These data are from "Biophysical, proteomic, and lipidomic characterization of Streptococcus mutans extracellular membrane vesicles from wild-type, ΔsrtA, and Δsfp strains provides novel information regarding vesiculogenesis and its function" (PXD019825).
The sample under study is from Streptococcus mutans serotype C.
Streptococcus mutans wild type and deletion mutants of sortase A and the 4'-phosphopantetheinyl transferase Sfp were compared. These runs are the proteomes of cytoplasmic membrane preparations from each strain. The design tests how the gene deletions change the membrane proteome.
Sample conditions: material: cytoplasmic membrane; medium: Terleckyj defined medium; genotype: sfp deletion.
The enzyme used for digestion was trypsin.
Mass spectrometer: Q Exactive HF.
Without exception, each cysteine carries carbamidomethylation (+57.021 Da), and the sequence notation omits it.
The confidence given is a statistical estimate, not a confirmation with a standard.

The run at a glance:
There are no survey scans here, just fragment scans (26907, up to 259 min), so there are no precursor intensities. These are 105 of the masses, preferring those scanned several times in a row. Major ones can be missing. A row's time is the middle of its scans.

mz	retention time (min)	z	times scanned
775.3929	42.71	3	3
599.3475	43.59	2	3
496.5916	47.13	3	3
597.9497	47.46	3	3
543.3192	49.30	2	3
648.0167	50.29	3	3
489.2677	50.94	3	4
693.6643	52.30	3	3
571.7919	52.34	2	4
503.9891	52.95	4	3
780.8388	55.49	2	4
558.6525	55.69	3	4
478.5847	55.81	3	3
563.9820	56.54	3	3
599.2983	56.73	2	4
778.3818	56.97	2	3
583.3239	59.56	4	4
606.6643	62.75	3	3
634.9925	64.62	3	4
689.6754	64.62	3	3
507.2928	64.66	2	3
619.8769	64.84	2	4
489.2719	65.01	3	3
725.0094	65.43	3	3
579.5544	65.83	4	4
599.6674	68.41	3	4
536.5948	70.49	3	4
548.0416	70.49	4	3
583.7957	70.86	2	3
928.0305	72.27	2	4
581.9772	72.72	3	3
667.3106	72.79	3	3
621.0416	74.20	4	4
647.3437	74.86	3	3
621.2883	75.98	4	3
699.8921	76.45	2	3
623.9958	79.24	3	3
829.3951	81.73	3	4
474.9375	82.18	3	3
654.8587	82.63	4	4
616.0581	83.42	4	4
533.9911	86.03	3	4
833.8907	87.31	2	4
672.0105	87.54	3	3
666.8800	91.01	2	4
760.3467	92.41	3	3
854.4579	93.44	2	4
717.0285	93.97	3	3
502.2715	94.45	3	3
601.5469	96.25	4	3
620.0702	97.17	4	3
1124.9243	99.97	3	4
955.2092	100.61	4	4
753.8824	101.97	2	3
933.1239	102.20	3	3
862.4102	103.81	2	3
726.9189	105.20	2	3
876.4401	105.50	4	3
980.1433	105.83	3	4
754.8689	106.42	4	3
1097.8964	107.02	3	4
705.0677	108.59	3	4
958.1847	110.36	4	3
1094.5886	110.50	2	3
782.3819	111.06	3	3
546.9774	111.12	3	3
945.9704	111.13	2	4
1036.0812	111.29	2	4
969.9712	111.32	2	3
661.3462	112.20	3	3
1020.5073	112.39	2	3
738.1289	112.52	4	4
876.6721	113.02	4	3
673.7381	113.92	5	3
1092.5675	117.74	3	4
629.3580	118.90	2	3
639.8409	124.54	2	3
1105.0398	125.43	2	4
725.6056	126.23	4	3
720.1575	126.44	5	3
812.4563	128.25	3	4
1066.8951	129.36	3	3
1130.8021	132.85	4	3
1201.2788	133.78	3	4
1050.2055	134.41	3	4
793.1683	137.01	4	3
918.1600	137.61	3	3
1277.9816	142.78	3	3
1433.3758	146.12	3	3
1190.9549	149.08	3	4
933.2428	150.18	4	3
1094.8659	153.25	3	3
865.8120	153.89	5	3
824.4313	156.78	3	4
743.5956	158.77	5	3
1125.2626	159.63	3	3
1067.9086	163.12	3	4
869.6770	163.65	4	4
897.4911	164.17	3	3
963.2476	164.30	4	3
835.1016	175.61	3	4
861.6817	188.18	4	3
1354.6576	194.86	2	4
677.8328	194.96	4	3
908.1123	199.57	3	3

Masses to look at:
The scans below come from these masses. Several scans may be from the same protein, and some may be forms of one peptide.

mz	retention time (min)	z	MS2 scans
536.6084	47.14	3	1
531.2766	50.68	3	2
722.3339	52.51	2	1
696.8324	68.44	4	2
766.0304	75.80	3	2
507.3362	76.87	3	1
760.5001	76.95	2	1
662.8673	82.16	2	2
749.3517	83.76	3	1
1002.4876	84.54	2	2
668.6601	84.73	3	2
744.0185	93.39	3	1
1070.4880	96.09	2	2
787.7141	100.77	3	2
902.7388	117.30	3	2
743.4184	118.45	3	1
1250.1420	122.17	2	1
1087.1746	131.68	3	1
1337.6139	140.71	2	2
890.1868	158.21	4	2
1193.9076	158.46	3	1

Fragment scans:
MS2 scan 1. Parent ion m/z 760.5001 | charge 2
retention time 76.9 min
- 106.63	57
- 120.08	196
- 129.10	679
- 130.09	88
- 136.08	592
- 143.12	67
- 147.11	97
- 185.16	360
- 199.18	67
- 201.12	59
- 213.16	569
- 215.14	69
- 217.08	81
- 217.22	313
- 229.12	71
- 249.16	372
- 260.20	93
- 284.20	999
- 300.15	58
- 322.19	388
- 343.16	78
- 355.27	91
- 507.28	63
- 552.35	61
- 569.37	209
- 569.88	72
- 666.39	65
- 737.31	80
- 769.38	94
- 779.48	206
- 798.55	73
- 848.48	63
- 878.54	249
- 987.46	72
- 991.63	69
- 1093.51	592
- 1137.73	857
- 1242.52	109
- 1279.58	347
Leading candidate: VIAVPNKLVNIVIK (confidence 90%)
Source protein: Leucine--tRNA ligase (leuS, Q8DS85)
Identified fragments: {"147.11": "y1", "260.20": "y2", "798.55": "y7", "1137.73": "y10", "569.37": "y10(2+)", "213.16": "b2", "284.20": "b3", "129.10": "y1-H2O", "130.09": "y1-NH3", "185.16": "a2", "552.35": "PNKLV internal"}

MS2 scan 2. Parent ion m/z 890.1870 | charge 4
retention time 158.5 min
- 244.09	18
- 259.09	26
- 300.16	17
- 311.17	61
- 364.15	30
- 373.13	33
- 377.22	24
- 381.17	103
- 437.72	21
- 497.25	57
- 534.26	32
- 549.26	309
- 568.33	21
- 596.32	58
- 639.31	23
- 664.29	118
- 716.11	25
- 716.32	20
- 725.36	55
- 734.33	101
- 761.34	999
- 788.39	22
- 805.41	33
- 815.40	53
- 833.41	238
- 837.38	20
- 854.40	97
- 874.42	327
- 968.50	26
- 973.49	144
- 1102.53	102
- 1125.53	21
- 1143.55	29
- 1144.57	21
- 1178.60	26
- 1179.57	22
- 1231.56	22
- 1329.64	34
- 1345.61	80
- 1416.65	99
Leading candidate: GLAYEAEVPVNWVEELGTAIANEEVLPDGTSER (confidence 90%)
Source protein: Leucine--tRNA ligase (leuS, Q8DS85)
Identified fragments: {"549.26": "y5", "664.29": "y6", "761.34": "y7", "381.17": "y7(2+)", "874.42": "y8", "437.72": "y8(2+)", "973.49": "y9", "1102.53": "y10", "1231.56": "y11", "1345.61": "y12", "1416.65": "y13", "534.26": "b5", "734.33": "b7", "833.41": "b8", "1143.55": "b11", "1329.64": "b12", "716.32": "b7-H2O", "815.40": "b8-H2O", "805.41": "a8", "244.09": "NE internal", "259.09": "EE internal", "300.16": "AEV internal", "364.15": "AYE internal", "373.13": "NEE internal", "497.25": "PVNW internal", "596.32": "PVNWV internal", "725.36": "PVNWVE internal"}

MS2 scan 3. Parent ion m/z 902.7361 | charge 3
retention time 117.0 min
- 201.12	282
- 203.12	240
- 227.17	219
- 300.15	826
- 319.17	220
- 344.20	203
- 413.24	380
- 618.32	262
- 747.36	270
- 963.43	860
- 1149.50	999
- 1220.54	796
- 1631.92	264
Leading candidate: VYEM[Oxidation]FM[Oxidation]GPLDASIAWSEEGLEGSR (confidence 90%)
Source protein: Leucine--tRNA ligase (leuS, Q8DS85)
Identified fragments: {"319.17": "y3", "618.32": "y6", "747.36": "y7", "963.43": "y9", "1149.50": "y10", "1220.54": "y11", "201.12": "SI internal", "300.15": "LDA internal"}

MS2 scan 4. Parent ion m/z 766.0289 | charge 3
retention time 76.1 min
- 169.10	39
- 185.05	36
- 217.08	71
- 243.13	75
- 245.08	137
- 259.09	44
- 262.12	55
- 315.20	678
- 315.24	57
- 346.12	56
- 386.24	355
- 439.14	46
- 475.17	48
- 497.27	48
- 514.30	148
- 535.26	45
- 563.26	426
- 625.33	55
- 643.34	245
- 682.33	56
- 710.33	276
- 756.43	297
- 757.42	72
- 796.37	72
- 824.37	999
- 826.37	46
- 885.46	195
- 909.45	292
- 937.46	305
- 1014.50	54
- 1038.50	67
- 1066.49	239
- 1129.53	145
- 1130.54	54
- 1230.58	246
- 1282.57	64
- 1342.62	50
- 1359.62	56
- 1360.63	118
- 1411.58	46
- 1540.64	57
Leading candidate: RDGSFFNIETDEELEQAPAK (confidence 99%)
Source protein: Leucine--tRNA ligase (leuS, Q8DS85)
Identified fragments: {"315.20": "y3", "386.24": "y4", "514.30": "y5", "643.34": "y6", "756.43": "y7", "885.46": "y8", "1014.50": "y9", "1129.53": "y10", "1230.58": "y11", "1359.62": "y12", "563.26": "b5", "710.33": "b6", "824.37": "b7", "937.46": "b8", "1066.49": "b9", "1282.57": "b11", "1411.58": "b12", "1540.64": "b13", "497.27": "y5-NH3", "625.33": "y6-H2O", "1342.62": "y12-NH3", "535.26": "a5", "682.33": "a6", "796.37": "a7", "909.45": "a8", "1038.50": "a9", "169.10": "AP internal", "217.08": "TD internal", "243.13": "IE internal", "245.08": "DE internal", "259.09": "EE internal", "262.12": "FN internal", "346.12": "ETD internal", "475.17": "ETDE internal"}

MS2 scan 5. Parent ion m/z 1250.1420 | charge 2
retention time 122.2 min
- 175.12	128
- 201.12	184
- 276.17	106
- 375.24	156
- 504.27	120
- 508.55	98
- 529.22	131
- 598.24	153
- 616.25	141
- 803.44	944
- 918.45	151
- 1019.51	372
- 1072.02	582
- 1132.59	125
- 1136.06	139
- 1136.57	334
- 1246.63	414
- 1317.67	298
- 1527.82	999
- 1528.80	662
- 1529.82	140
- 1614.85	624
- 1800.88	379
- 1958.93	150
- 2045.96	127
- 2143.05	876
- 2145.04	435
Leading candidate: DIKPSGTGESPLANLTDWLEVTR (confidence 99%)
Source protein: Leucine--tRNA ligase (leuS, Q8DS85)
Identified fragments: {"175.12": "y1", "276.17": "y2", "375.24": "y3", "504.27": "y4", "803.44": "y6", "918.45": "y7", "1019.51": "y8", "1132.59": "y9", "1246.63": "y10", "1317.67": "y11", "1527.82": "y13", "1614.85": "y14", "1800.88": "y16", "2045.96": "y19", "2143.05": "y20", "1072.02": "y20(2+)", "1136.06": "y21(2+)", "201.12": "a2", "529.22": "PSGTGE internal", "1136.57": "y21(2+) iso1"}

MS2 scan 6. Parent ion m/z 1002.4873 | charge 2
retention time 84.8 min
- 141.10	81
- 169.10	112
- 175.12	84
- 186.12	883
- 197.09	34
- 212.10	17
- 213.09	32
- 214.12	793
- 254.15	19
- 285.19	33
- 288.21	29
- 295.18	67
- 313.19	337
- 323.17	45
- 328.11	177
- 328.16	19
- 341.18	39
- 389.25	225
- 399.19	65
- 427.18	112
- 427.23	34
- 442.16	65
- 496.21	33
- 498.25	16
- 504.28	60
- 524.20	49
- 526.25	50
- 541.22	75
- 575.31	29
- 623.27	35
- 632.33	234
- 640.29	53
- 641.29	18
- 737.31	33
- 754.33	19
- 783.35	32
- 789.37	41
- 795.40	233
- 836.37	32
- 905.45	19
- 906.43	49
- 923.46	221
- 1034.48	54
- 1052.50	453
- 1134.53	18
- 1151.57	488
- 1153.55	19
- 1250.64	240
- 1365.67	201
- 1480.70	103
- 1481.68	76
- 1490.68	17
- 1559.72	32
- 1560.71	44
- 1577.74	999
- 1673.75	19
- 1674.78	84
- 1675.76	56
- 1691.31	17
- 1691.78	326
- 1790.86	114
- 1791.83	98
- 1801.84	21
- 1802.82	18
Leading candidate: NVVNPDDVVEQYGADTLR (confidence 99%)
Source protein: Leucine--tRNA ligase (leuS, Q8DS85)
Identified fragments: {"175.12": "y1", "288.21": "y2", "389.25": "y3", "504.28": "y4", "575.31": "y5", "632.33": "y6", "795.40": "y7", "923.46": "y8", "1052.50": "y9", "1151.57": "y10", "1250.64": "y11", "1365.67": "y12", "1480.70": "y13", "1577.74": "y14", "789.37": "y14(2+)", "1691.78": "y15", "1790.86": "y16", "214.12": "b2", "313.19": "b3", "427.23": "b4", "754.33": "b7", "905.45": "y8-H2O", "906.43": "y8-NH3", "1034.48": "y9-H2O", "1134.53": "y10-NH3", "1559.72": "y14-H2O", "1560.71": "y14-NH3", "197.09": "b2-NH3", "295.18": "b3-H2O", "737.31": "b7-NH3", "836.37": "b8-NH3", "186.12": "a2", "285.19": "a3", "212.10": "NP internal", "213.09": "PD internal", "328.11": "PDD internal", "442.16": "NPDD internal", "526.25": "PDDVV internal"}

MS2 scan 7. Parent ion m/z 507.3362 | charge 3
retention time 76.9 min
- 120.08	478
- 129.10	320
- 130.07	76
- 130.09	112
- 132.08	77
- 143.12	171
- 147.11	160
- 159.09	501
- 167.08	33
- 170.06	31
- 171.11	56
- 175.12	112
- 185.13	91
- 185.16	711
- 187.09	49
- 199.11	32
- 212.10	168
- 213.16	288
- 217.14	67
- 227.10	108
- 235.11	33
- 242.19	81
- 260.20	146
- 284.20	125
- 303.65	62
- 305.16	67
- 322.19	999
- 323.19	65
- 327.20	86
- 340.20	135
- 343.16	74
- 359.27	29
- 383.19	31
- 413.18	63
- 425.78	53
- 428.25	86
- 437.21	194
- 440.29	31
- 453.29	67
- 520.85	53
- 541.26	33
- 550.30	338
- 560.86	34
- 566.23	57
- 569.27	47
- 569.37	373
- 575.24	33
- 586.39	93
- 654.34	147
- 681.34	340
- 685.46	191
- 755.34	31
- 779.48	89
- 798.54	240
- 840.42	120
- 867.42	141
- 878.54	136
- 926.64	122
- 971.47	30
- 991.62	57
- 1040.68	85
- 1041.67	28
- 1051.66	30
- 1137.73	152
The same neutral mass as scan 1, in a different charge state and at about the same time. Shared peaks include scan 1's b2, b3, y1, y2, y7, y10 and y10(2+).
Leading candidate: VIAVPNKLVNIVIK (confidence 99%)
Source protein: Leucine--tRNA ligase (leuS, Q8DS85)
Identified fragments: {"147.11": "y1", "260.20": "y2", "359.27": "y3", "586.39": "y5", "685.46": "y6", "798.54": "y7", "926.64": "y8", "1040.68": "y9", "520.85": "y9(2+)", "1137.73": "y10", "569.37": "y10(2+)", "213.16": "b2", "284.20": "b3", "129.10": "y1-H2O", "130.09": "y1-NH3", "560.86": "y10-NH3(2+)", "185.16": "a2", "327.20": "LVN internal", "340.20": "PNK internal", "440.29": "LVNI internal"}
Likely interfering peptide: IKGEPEWMLDFR (3+), giving y1 175.12, b2 242.19, y2 322.19, b4 428.25, y3 437.21, y4 550.30, b6 654.34, y5 681.34, b7 840.42, y6 867.42, b8 971.47

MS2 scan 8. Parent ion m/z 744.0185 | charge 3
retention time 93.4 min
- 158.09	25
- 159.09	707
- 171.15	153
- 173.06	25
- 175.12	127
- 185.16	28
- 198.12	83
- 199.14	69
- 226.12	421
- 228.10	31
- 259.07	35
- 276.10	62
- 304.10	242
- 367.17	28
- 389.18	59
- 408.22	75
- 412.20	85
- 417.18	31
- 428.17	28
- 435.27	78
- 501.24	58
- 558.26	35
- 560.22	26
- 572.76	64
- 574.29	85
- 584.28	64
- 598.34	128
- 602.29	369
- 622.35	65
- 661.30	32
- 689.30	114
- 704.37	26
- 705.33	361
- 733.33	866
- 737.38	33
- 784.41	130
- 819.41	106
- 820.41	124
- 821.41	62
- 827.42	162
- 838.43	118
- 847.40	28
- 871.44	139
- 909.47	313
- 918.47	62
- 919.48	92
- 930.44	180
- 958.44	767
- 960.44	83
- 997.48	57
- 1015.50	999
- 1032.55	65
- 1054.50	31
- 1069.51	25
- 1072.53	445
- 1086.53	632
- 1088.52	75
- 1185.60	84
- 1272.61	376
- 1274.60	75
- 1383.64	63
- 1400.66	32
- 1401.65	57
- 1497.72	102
Leading candidate: RETNTMPQWAGSSWYFLR (confidence 99%)
Source protein: Leucine--tRNA ligase (leuS, Q8DS85)
Identified fragments: {"175.12": "y1", "435.27": "y3", "598.34": "y4", "784.41": "y5", "871.44": "y6", "1015.50": "y8", "1086.53": "y9", "1272.61": "y10", "1400.66": "y11", "1497.72": "y12", "501.24": "b4", "602.29": "b5", "733.33": "b6", "367.17": "b6(2+)", "958.44": "b8", "572.76": "b9(2+)", "158.09": "y1-NH3", "997.48": "y8-H2O", "1069.51": "y9-NH3", "1383.64": "y11-NH3", "584.28": "b5-H2O", "574.29": "a5", "705.33": "a6", "930.44": "a8", "198.12": "PQ-CO internal", "226.12": "PQ internal", "412.20": "PQW internal", "159.09": "W immonium"}

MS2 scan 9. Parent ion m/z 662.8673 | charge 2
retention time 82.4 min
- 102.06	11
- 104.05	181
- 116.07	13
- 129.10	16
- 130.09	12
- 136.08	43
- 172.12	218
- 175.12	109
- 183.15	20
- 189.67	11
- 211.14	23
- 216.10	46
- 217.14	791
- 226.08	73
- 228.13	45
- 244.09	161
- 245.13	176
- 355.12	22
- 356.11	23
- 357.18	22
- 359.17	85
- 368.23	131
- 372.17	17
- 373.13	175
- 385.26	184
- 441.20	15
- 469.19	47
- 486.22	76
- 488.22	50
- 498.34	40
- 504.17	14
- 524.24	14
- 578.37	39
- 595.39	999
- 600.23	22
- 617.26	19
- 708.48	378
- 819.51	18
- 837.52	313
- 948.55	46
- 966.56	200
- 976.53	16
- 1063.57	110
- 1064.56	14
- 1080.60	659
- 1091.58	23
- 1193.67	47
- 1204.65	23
Leading candidate: MINEELPLPLR (confidence 99%)
Source protein: Guanylate kinase (gmk, Q8DVK6)
Identified fragments: {"175.12": "y1", "385.26": "y3", "498.34": "y4", "595.39": "y5", "708.48": "y6", "837.52": "y7", "966.56": "y8", "1080.60": "y9", "245.13": "b2", "359.17": "b3", "488.22": "b4", "617.26": "b5", "368.23": "y3-NH3", "578.37": "y5-NH3", "819.51": "y7-H2O", "948.55": "y8-H2O", "1063.57": "y9-NH3", "600.23": "b5-NH3", "217.14": "a2", "183.15": "LP-CO internal", "211.14": "LP internal", "216.10": "NE-CO internal", "226.08": "NE-H2O internal", "228.13": "IN internal", "244.09": "NE internal", "355.12": "NEE-H2O internal", "357.18": "INE internal", "372.17": "EEL internal", "373.13": "NEE internal", "486.22": "INEE internal", "102.06": "E immonium", "104.05": "M immonium"}

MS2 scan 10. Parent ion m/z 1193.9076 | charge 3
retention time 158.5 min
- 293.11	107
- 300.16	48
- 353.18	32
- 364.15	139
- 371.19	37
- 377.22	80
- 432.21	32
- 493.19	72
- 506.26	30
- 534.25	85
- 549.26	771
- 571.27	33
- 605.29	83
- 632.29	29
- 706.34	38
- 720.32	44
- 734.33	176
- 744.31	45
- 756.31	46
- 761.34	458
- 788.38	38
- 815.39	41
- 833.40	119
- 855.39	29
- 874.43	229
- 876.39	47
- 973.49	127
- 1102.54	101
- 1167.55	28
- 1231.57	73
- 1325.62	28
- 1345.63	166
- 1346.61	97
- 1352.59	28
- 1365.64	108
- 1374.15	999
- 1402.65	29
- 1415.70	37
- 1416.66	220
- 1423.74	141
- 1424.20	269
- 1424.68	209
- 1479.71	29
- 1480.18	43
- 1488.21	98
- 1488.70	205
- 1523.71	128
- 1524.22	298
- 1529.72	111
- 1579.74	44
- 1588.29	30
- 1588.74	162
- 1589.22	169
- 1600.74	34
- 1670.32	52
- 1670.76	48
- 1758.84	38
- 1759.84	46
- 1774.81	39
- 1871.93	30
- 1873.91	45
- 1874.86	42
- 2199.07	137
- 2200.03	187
Against scan 2, the neutral mass is about 21.98 Da heavier. Shared peaks include scan 2's y5, y7, y8, y9, y10, y11, y12 and y13.
Leading candidate: GLAYEAEVPVNWVEELGTAIANEEVLPDGTSER with a sodium ion in place of a proton (+21.982 Da) (unlocalised) (confidence 90%)
Source protein: Leucine--tRNA ligase (leuS, Q8DS85)
Identified fragments: {"549.26": "y5", "761.34": "y7", "874.43": "y8", "973.49": "y9", "1102.54": "y10", "1231.57": "y11", "1345.63": "y12", "1416.66": "y13", "1529.72": "y14", "1758.84": "y17", "1871.93": "y18", "1325.62": "y24(2+)", "1374.15": "y25(2+)", "1488.21": "y27(2+)", "1523.71": "y28(2+)", "1588.29": "y29(2+)", "534.25": "b5", "605.29": "b6", "734.33": "b7", "833.40": "b8", "1579.74": "b14", "744.31": "y7-NH3", "1365.64": "y25-NH3(2+)", "1479.71": "y27-NH3(2+)", "815.39": "b8-H2O", "506.26": "a5", "706.34": "a7", "293.11": "YE internal", "300.16": "AEV internal", "364.15": "AYE internal", "493.19": "YEAE internal", "1524.22": "y28(2+) iso1", "1759.84": "y17 iso1"}

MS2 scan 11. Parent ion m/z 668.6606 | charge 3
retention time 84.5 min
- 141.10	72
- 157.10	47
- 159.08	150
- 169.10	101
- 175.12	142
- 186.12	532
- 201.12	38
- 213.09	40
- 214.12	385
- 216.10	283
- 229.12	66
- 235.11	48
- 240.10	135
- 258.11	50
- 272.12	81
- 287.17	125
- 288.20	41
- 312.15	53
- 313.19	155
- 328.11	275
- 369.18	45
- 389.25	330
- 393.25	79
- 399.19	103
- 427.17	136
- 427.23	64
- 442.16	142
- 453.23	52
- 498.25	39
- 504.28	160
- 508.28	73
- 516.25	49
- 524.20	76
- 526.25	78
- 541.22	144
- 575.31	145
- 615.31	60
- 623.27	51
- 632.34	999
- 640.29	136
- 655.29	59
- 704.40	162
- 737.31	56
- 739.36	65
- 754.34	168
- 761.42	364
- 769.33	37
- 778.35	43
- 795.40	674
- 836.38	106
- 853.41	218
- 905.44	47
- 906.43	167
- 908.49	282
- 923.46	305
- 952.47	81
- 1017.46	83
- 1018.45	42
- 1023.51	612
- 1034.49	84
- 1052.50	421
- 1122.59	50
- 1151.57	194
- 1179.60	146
The same neutral mass as scan 6, at another charge and at about the same time. The peaks in common include that scan's y3, y4, y5, y6, y7, y8, y9 and y10.
Leading candidate: NVVNPDDVVEQYGADTLR (confidence 99%)
Source protein: Leucine--tRNA ligase (leuS, Q8DS85)
Identified fragments: {"175.12": "y1", "288.20": "y2", "389.25": "y3", "504.28": "y4", "575.31": "y5", "632.34": "y6", "795.40": "y7", "923.46": "y8", "1052.50": "y9", "1151.57": "y10", "214.12": "b2", "313.19": "b3", "427.23": "b4", "754.34": "b7", "853.41": "b8", "952.47": "b9", "615.31": "y6-NH3", "905.44": "y8-H2O", "906.43": "y8-NH3", "453.23": "y8-H2O(2+)", "1034.49": "y9-H2O", "737.31": "b7-NH3", "836.38": "b8-NH3", "186.12": "a2", "201.12": "VE-CO internal", "213.09": "PD internal", "229.12": "VE internal", "240.10": "EQ-H2O internal", "258.11": "EQ internal", "328.11": "PDD internal", "442.16": "NPDD internal", "526.25": "PDDVV internal"}

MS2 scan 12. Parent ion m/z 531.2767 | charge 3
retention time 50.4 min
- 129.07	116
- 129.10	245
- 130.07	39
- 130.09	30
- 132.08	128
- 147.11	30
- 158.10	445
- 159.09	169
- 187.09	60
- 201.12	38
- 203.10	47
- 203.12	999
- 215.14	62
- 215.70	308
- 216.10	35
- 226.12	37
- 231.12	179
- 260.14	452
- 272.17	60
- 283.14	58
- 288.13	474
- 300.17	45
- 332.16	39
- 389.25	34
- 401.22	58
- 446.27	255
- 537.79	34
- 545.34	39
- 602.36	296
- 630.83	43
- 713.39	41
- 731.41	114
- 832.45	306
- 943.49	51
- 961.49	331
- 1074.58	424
Leading candidate: MVTWLETEGVGNKK (confidence 99%)
Source protein: Leucine--tRNA ligase (leuS, Q8DS85)
Identified fragments: {"147.11": "y1", "389.25": "y3", "446.27": "y4", "545.34": "y5", "602.36": "y6", "731.41": "y7", "832.45": "y8", "961.49": "y9", "1074.58": "y10", "537.79": "y10(2+)", "630.83": "y11(2+)", "231.12": "b2", "332.16": "b3", "129.10": "y1-H2O", "130.09": "y1-NH3", "713.39": "y7-H2O", "943.49": "y9-H2O", "203.12": "a2", "201.12": "VT internal", "260.14": "TW-CO internal", "272.17": "WL-CO internal", "288.13": "TW internal", "300.17": "WL internal", "401.22": "TWL internal", "159.09": "W immonium"}

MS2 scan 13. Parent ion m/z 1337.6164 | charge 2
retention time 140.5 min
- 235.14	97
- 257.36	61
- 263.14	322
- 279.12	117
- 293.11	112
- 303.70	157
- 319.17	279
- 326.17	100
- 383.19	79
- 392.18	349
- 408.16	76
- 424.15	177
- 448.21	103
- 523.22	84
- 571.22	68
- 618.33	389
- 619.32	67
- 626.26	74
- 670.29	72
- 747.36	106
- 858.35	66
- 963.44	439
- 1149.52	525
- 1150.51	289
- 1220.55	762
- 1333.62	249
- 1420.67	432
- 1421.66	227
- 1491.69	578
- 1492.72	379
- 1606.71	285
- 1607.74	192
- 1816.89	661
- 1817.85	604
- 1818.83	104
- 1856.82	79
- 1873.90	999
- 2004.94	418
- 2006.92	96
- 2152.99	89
Against scan 3, this peptide measures about 31.97 Da lighter. The peaks in common include that scan's y3, y6, y7, y9, y10 and y11.
Leading candidate: VYEMFMGPLDASIAWSEEGLEGSR (confidence 99%)
Source protein: Leucine--tRNA ligase (leuS, Q8DS85)
Identified fragments: {"319.17": "y3", "448.21": "y4", "618.33": "y6", "747.36": "y7", "963.44": "y9", "1149.52": "y10", "1220.55": "y11", "1333.62": "y12", "1420.67": "y13", "1491.69": "y14", "1606.71": "y15", "1816.89": "y17", "1873.90": "y18", "2004.94": "y19", "263.14": "b2", "392.18": "b3", "523.22": "b4", "670.29": "b5", "858.35": "b7", "235.14": "a2", "279.12": "MF internal", "293.11": "YE internal", "326.17": "PLD internal", "383.19": "GPLD internal", "408.16": "EMF internal", "424.15": "YEM internal", "571.22": "YEMF internal"}

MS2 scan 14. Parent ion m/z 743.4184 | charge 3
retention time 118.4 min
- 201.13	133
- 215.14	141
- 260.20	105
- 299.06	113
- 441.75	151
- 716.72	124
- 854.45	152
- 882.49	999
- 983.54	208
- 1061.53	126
Leading candidate: QKVPDGVFIFLTPPDLAELK as its M+1 isotope (confidence 60%)
Source protein: Guanylate kinase (gmk, Q8DVK6), if the peptide is right
Identified fragments: {"260.20": "y2", "882.49": "y8", "441.75": "y8(2+)", "983.54": "y9", "854.45": "b8-NH3", "215.14": "LT internal"}

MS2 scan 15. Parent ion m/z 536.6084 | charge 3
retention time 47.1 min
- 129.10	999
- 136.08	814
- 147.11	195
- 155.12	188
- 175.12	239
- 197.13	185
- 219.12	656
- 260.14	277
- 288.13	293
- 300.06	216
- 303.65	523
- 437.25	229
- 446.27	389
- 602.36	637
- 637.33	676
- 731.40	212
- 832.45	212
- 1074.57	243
Against scan 12, the neutral mass is about 16.00 Da heavier. Shared peaks include that scan's y1, y4, y6, y7, y8 and y10.
Leading candidate: M[Oxidation]VTWLETEGVGNKK (confidence 90%)
Source protein: Leucine--tRNA ligase (leuS, Q8DS85)
Identified fragments: {"147.11": "y1", "446.27": "y4", "602.36": "y6", "731.40": "y7", "832.45": "y8", "1074.57": "y10", "129.10": "y1-H2O", "219.12": "a2"}

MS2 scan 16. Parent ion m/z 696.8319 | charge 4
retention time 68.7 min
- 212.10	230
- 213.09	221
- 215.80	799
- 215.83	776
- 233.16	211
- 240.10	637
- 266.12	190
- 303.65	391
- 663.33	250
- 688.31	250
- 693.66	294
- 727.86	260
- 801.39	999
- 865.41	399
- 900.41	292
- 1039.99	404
Leading candidate: QEIFSTPDHQFEYSVSMTTRPQR (confidence 60%)
Source protein: Guanylate kinase (gmk, Q8DVK6), if the peptide is right
Identified fragments: {"663.33": "y11(2+)", "727.86": "y12(2+)", "801.39": "y13(2+)", "865.41": "y14(2+)", "1039.99": "y17(2+)", "693.66": "y17(3+)", "240.10": "b2-H2O", "900.41": "b8-H2O", "213.09": "PD internal", "266.12": "HQ internal"}

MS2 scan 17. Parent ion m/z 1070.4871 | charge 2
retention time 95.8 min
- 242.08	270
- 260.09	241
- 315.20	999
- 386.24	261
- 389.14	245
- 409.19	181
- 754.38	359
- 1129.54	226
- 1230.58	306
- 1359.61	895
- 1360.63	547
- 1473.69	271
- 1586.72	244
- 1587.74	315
Relative to scan 4, this peptide measures about 156.11 Da lighter. The peaks in common include that scan's y3, y4, y10, y11 and y12.
Leading candidate: DGSFFNIETDEELEQAPAK (confidence 90%)
Source protein: Leucine--tRNA ligase (leuS, Q8DS85)
Identified fragments: {"315.20": "y3", "386.24": "y4", "1129.54": "y10", "1230.58": "y11", "1359.61": "y12", "260.09": "b3", "242.08": "b3-H2O", "389.14": "b4-H2O", "409.19": "FFN internal"}

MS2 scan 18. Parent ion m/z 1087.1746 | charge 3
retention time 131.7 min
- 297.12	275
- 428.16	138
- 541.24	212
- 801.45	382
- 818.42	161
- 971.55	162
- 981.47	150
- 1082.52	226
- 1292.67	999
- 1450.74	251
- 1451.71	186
Leading candidate: QGQMLEYAEYVGNYYGTPLTYVNETLDK (confidence 60%)
Source protein: Guanylate kinase (gmk, Q8DVK6), if the peptide is right
Identified fragments: {"818.42": "y7", "981.47": "y8", "1082.52": "y9", "1292.67": "y11", "1450.74": "y13", "297.12": "b3-NH3", "428.16": "b4-NH3", "541.24": "b5-NH3"}

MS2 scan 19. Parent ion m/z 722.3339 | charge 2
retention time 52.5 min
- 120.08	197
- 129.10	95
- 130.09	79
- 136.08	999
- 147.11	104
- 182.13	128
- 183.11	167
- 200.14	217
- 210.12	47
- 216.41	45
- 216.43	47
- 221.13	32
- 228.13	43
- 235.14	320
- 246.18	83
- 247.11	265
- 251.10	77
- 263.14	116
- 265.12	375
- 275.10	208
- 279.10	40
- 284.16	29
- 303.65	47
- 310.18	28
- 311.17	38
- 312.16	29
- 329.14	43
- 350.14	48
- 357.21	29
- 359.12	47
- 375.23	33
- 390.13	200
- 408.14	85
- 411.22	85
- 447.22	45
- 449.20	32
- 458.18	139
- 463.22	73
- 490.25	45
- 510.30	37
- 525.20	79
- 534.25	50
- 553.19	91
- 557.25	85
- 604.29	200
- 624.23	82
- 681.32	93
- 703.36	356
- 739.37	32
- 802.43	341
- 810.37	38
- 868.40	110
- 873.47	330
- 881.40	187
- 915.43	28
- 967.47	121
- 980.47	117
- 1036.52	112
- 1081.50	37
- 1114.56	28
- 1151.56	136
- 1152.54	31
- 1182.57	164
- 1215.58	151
Leading candidate: EYDYAVVNDEVK (confidence 99%)
Source protein: Guanylate kinase (gmk, Q8DVK6)
Identified fragments: {"147.11": "y1", "246.18": "y2", "375.23": "y3", "490.25": "y4", "604.29": "y5", "703.36": "y6", "802.43": "y7", "873.47": "y8", "1036.52": "y9", "1151.56": "y10", "408.14": "b3", "129.10": "y1-H2O", "130.09": "y1-NH3", "357.21": "y3-H2O", "275.10": "b2-H2O", "390.13": "b3-H2O", "553.19": "b4-H2O", "624.23": "b5-H2O", "265.12": "a2", "251.10": "YD-CO internal", "279.10": "YD internal", "329.14": "VND internal", "350.14": "DYA internal", "359.12": "NDE internal", "449.20": "DYAV internal", "136.08": "Y immonium"}
Likely interfering peptide: YVTTVAEFANSDK (2+), giving b2 263.14, y4 463.22, y5 534.25, y6 681.32, y7 810.37, y8 881.40, y9 980.47

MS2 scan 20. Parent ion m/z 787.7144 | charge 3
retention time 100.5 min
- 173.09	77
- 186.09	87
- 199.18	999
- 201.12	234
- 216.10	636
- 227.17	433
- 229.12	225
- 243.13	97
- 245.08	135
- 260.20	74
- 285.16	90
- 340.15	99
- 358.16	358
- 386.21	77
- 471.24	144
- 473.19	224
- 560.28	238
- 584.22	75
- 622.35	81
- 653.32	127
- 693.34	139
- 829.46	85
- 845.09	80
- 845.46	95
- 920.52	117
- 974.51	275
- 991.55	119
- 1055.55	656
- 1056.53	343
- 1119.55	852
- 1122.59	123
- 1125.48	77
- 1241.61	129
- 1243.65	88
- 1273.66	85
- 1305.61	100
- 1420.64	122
Leading candidate: LLEDLEDLDWPESIKDM[Oxidation]QR (confidence 90%)
Source protein: Leucine--tRNA ligase (leuS, Q8DS85)
Identified fragments: {"693.34": "y5", "1119.55": "y9", "560.28": "y9(2+)", "1305.61": "y10", "653.32": "y10(2+)", "1420.64": "y11", "227.17": "b2", "471.24": "b4", "386.21": "y3-CH4SO", "1055.55": "y9-CH4SO", "199.18": "a2", "340.15": "LED-H2O internal", "358.16": "LED internal", "473.19": "DLED internal"}

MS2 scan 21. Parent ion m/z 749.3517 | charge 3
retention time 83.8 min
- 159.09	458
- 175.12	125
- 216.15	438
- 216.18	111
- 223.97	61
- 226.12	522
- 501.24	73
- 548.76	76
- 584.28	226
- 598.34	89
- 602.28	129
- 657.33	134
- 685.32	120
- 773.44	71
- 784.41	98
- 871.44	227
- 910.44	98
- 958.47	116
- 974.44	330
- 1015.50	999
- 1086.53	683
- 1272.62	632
Compared with scan 8, this peptide measures about 16.00 Da heavier. The peaks in common include that scan's b5, y1, y4, y5, y6, y8, y9 and y10. Shifted by that mass: that scan's b8 to 974.44.
Leading candidate: RETNTM[Oxidation]PQWAGSSWYFLR (confidence 99%)
Source protein: Leucine--tRNA ligase (leuS, Q8DS85)
Identified fragments: {"175.12": "y1", "598.34": "y4", "784.41": "y5", "871.44": "y6", "958.47": "y7", "1015.50": "y8", "1086.53": "y9", "1272.62": "y10", "501.24": "b4", "602.28": "b5", "974.44": "b8", "584.28": "b5-H2O", "685.32": "b6-CH4SO", "910.44": "b8-CH4SO", "226.12": "PQ internal", "159.09": "W immonium"}

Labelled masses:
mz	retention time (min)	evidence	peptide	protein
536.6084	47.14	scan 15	M[Oxidation]VTWLETEGVGNKK	leuS
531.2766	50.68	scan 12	MVTWLETEGVGNKK	leuS
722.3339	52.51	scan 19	EYDYAVVNDEVK	gmk
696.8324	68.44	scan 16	QEIFSTPDHQFEYSVSMTTRPQR (uncertain)	gmk, if the peptide is right
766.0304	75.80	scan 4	RDGSFFNIETDEELEQAPAK	leuS
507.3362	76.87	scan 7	VIAVPNKLVNIVIK	leuS
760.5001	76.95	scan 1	VIAVPNKLVNIVIK	leuS
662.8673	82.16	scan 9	MINEELPLPLR	gmk
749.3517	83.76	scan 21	RETNTM[Oxidation]PQWAGSSWYFLR	leuS
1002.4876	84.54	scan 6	NVVNPDDVVEQYGADTLR	leuS
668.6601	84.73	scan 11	NVVNPDDVVEQYGADTLR	leuS
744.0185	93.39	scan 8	RETNTMPQWAGSSWYFLR	leuS
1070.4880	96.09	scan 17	DGSFFNIETDEELEQAPAK	leuS
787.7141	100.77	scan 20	LLEDLEDLDWPESIKDM[Oxidation]QR	leuS
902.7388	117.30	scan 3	VYEM[Oxidation]FM[Oxidation]GPLDASIAWSEEGLEGSR	leuS
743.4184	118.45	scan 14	QKVPDGVFIFLTPPDLAELK as its M+1 isotope (uncertain)	gmk, if the peptide is right
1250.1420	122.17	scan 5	DIKPSGTGESPLANLTDWLEVTR	leuS
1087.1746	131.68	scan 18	QGQMLEYAEYVGNYYGTPLTYVNETLDK (uncertain)	gmk, if the peptide is right
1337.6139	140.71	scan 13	VYEMFMGPLDASIAWSEEGLEGSR	leuS
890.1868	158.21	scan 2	GLAYEAEVPVNWVEELGTAIANEEVLPDGTSER	leuS
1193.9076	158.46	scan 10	GLAYEAEVPVNWVEELGTAIANEEVLPDGTSER with a sodium ion in place of a proton (+21.982 Da) (unlocalised)	leuS

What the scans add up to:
- Scans 1, 2, 3, 4, 5, 6, 7, 8, 10, 11, 12, 13, 15, 17, 20 and 21: 10 peptides of Leucine--tRNA ligase (leuS, Q8DS85). These scans cover residues 147-179, 203-221, 396-409, 456-478, 486-503, 591-610, 617-658 and 820-833 of its 833 residues.
- Scans 9 and 19: 2 peptides of Guanylate kinase (gmk, Q8DVK6). These scans cover residues 162-173 and 200-210 of its 210 residues. Scans 14, 16 and 18 may belong here too.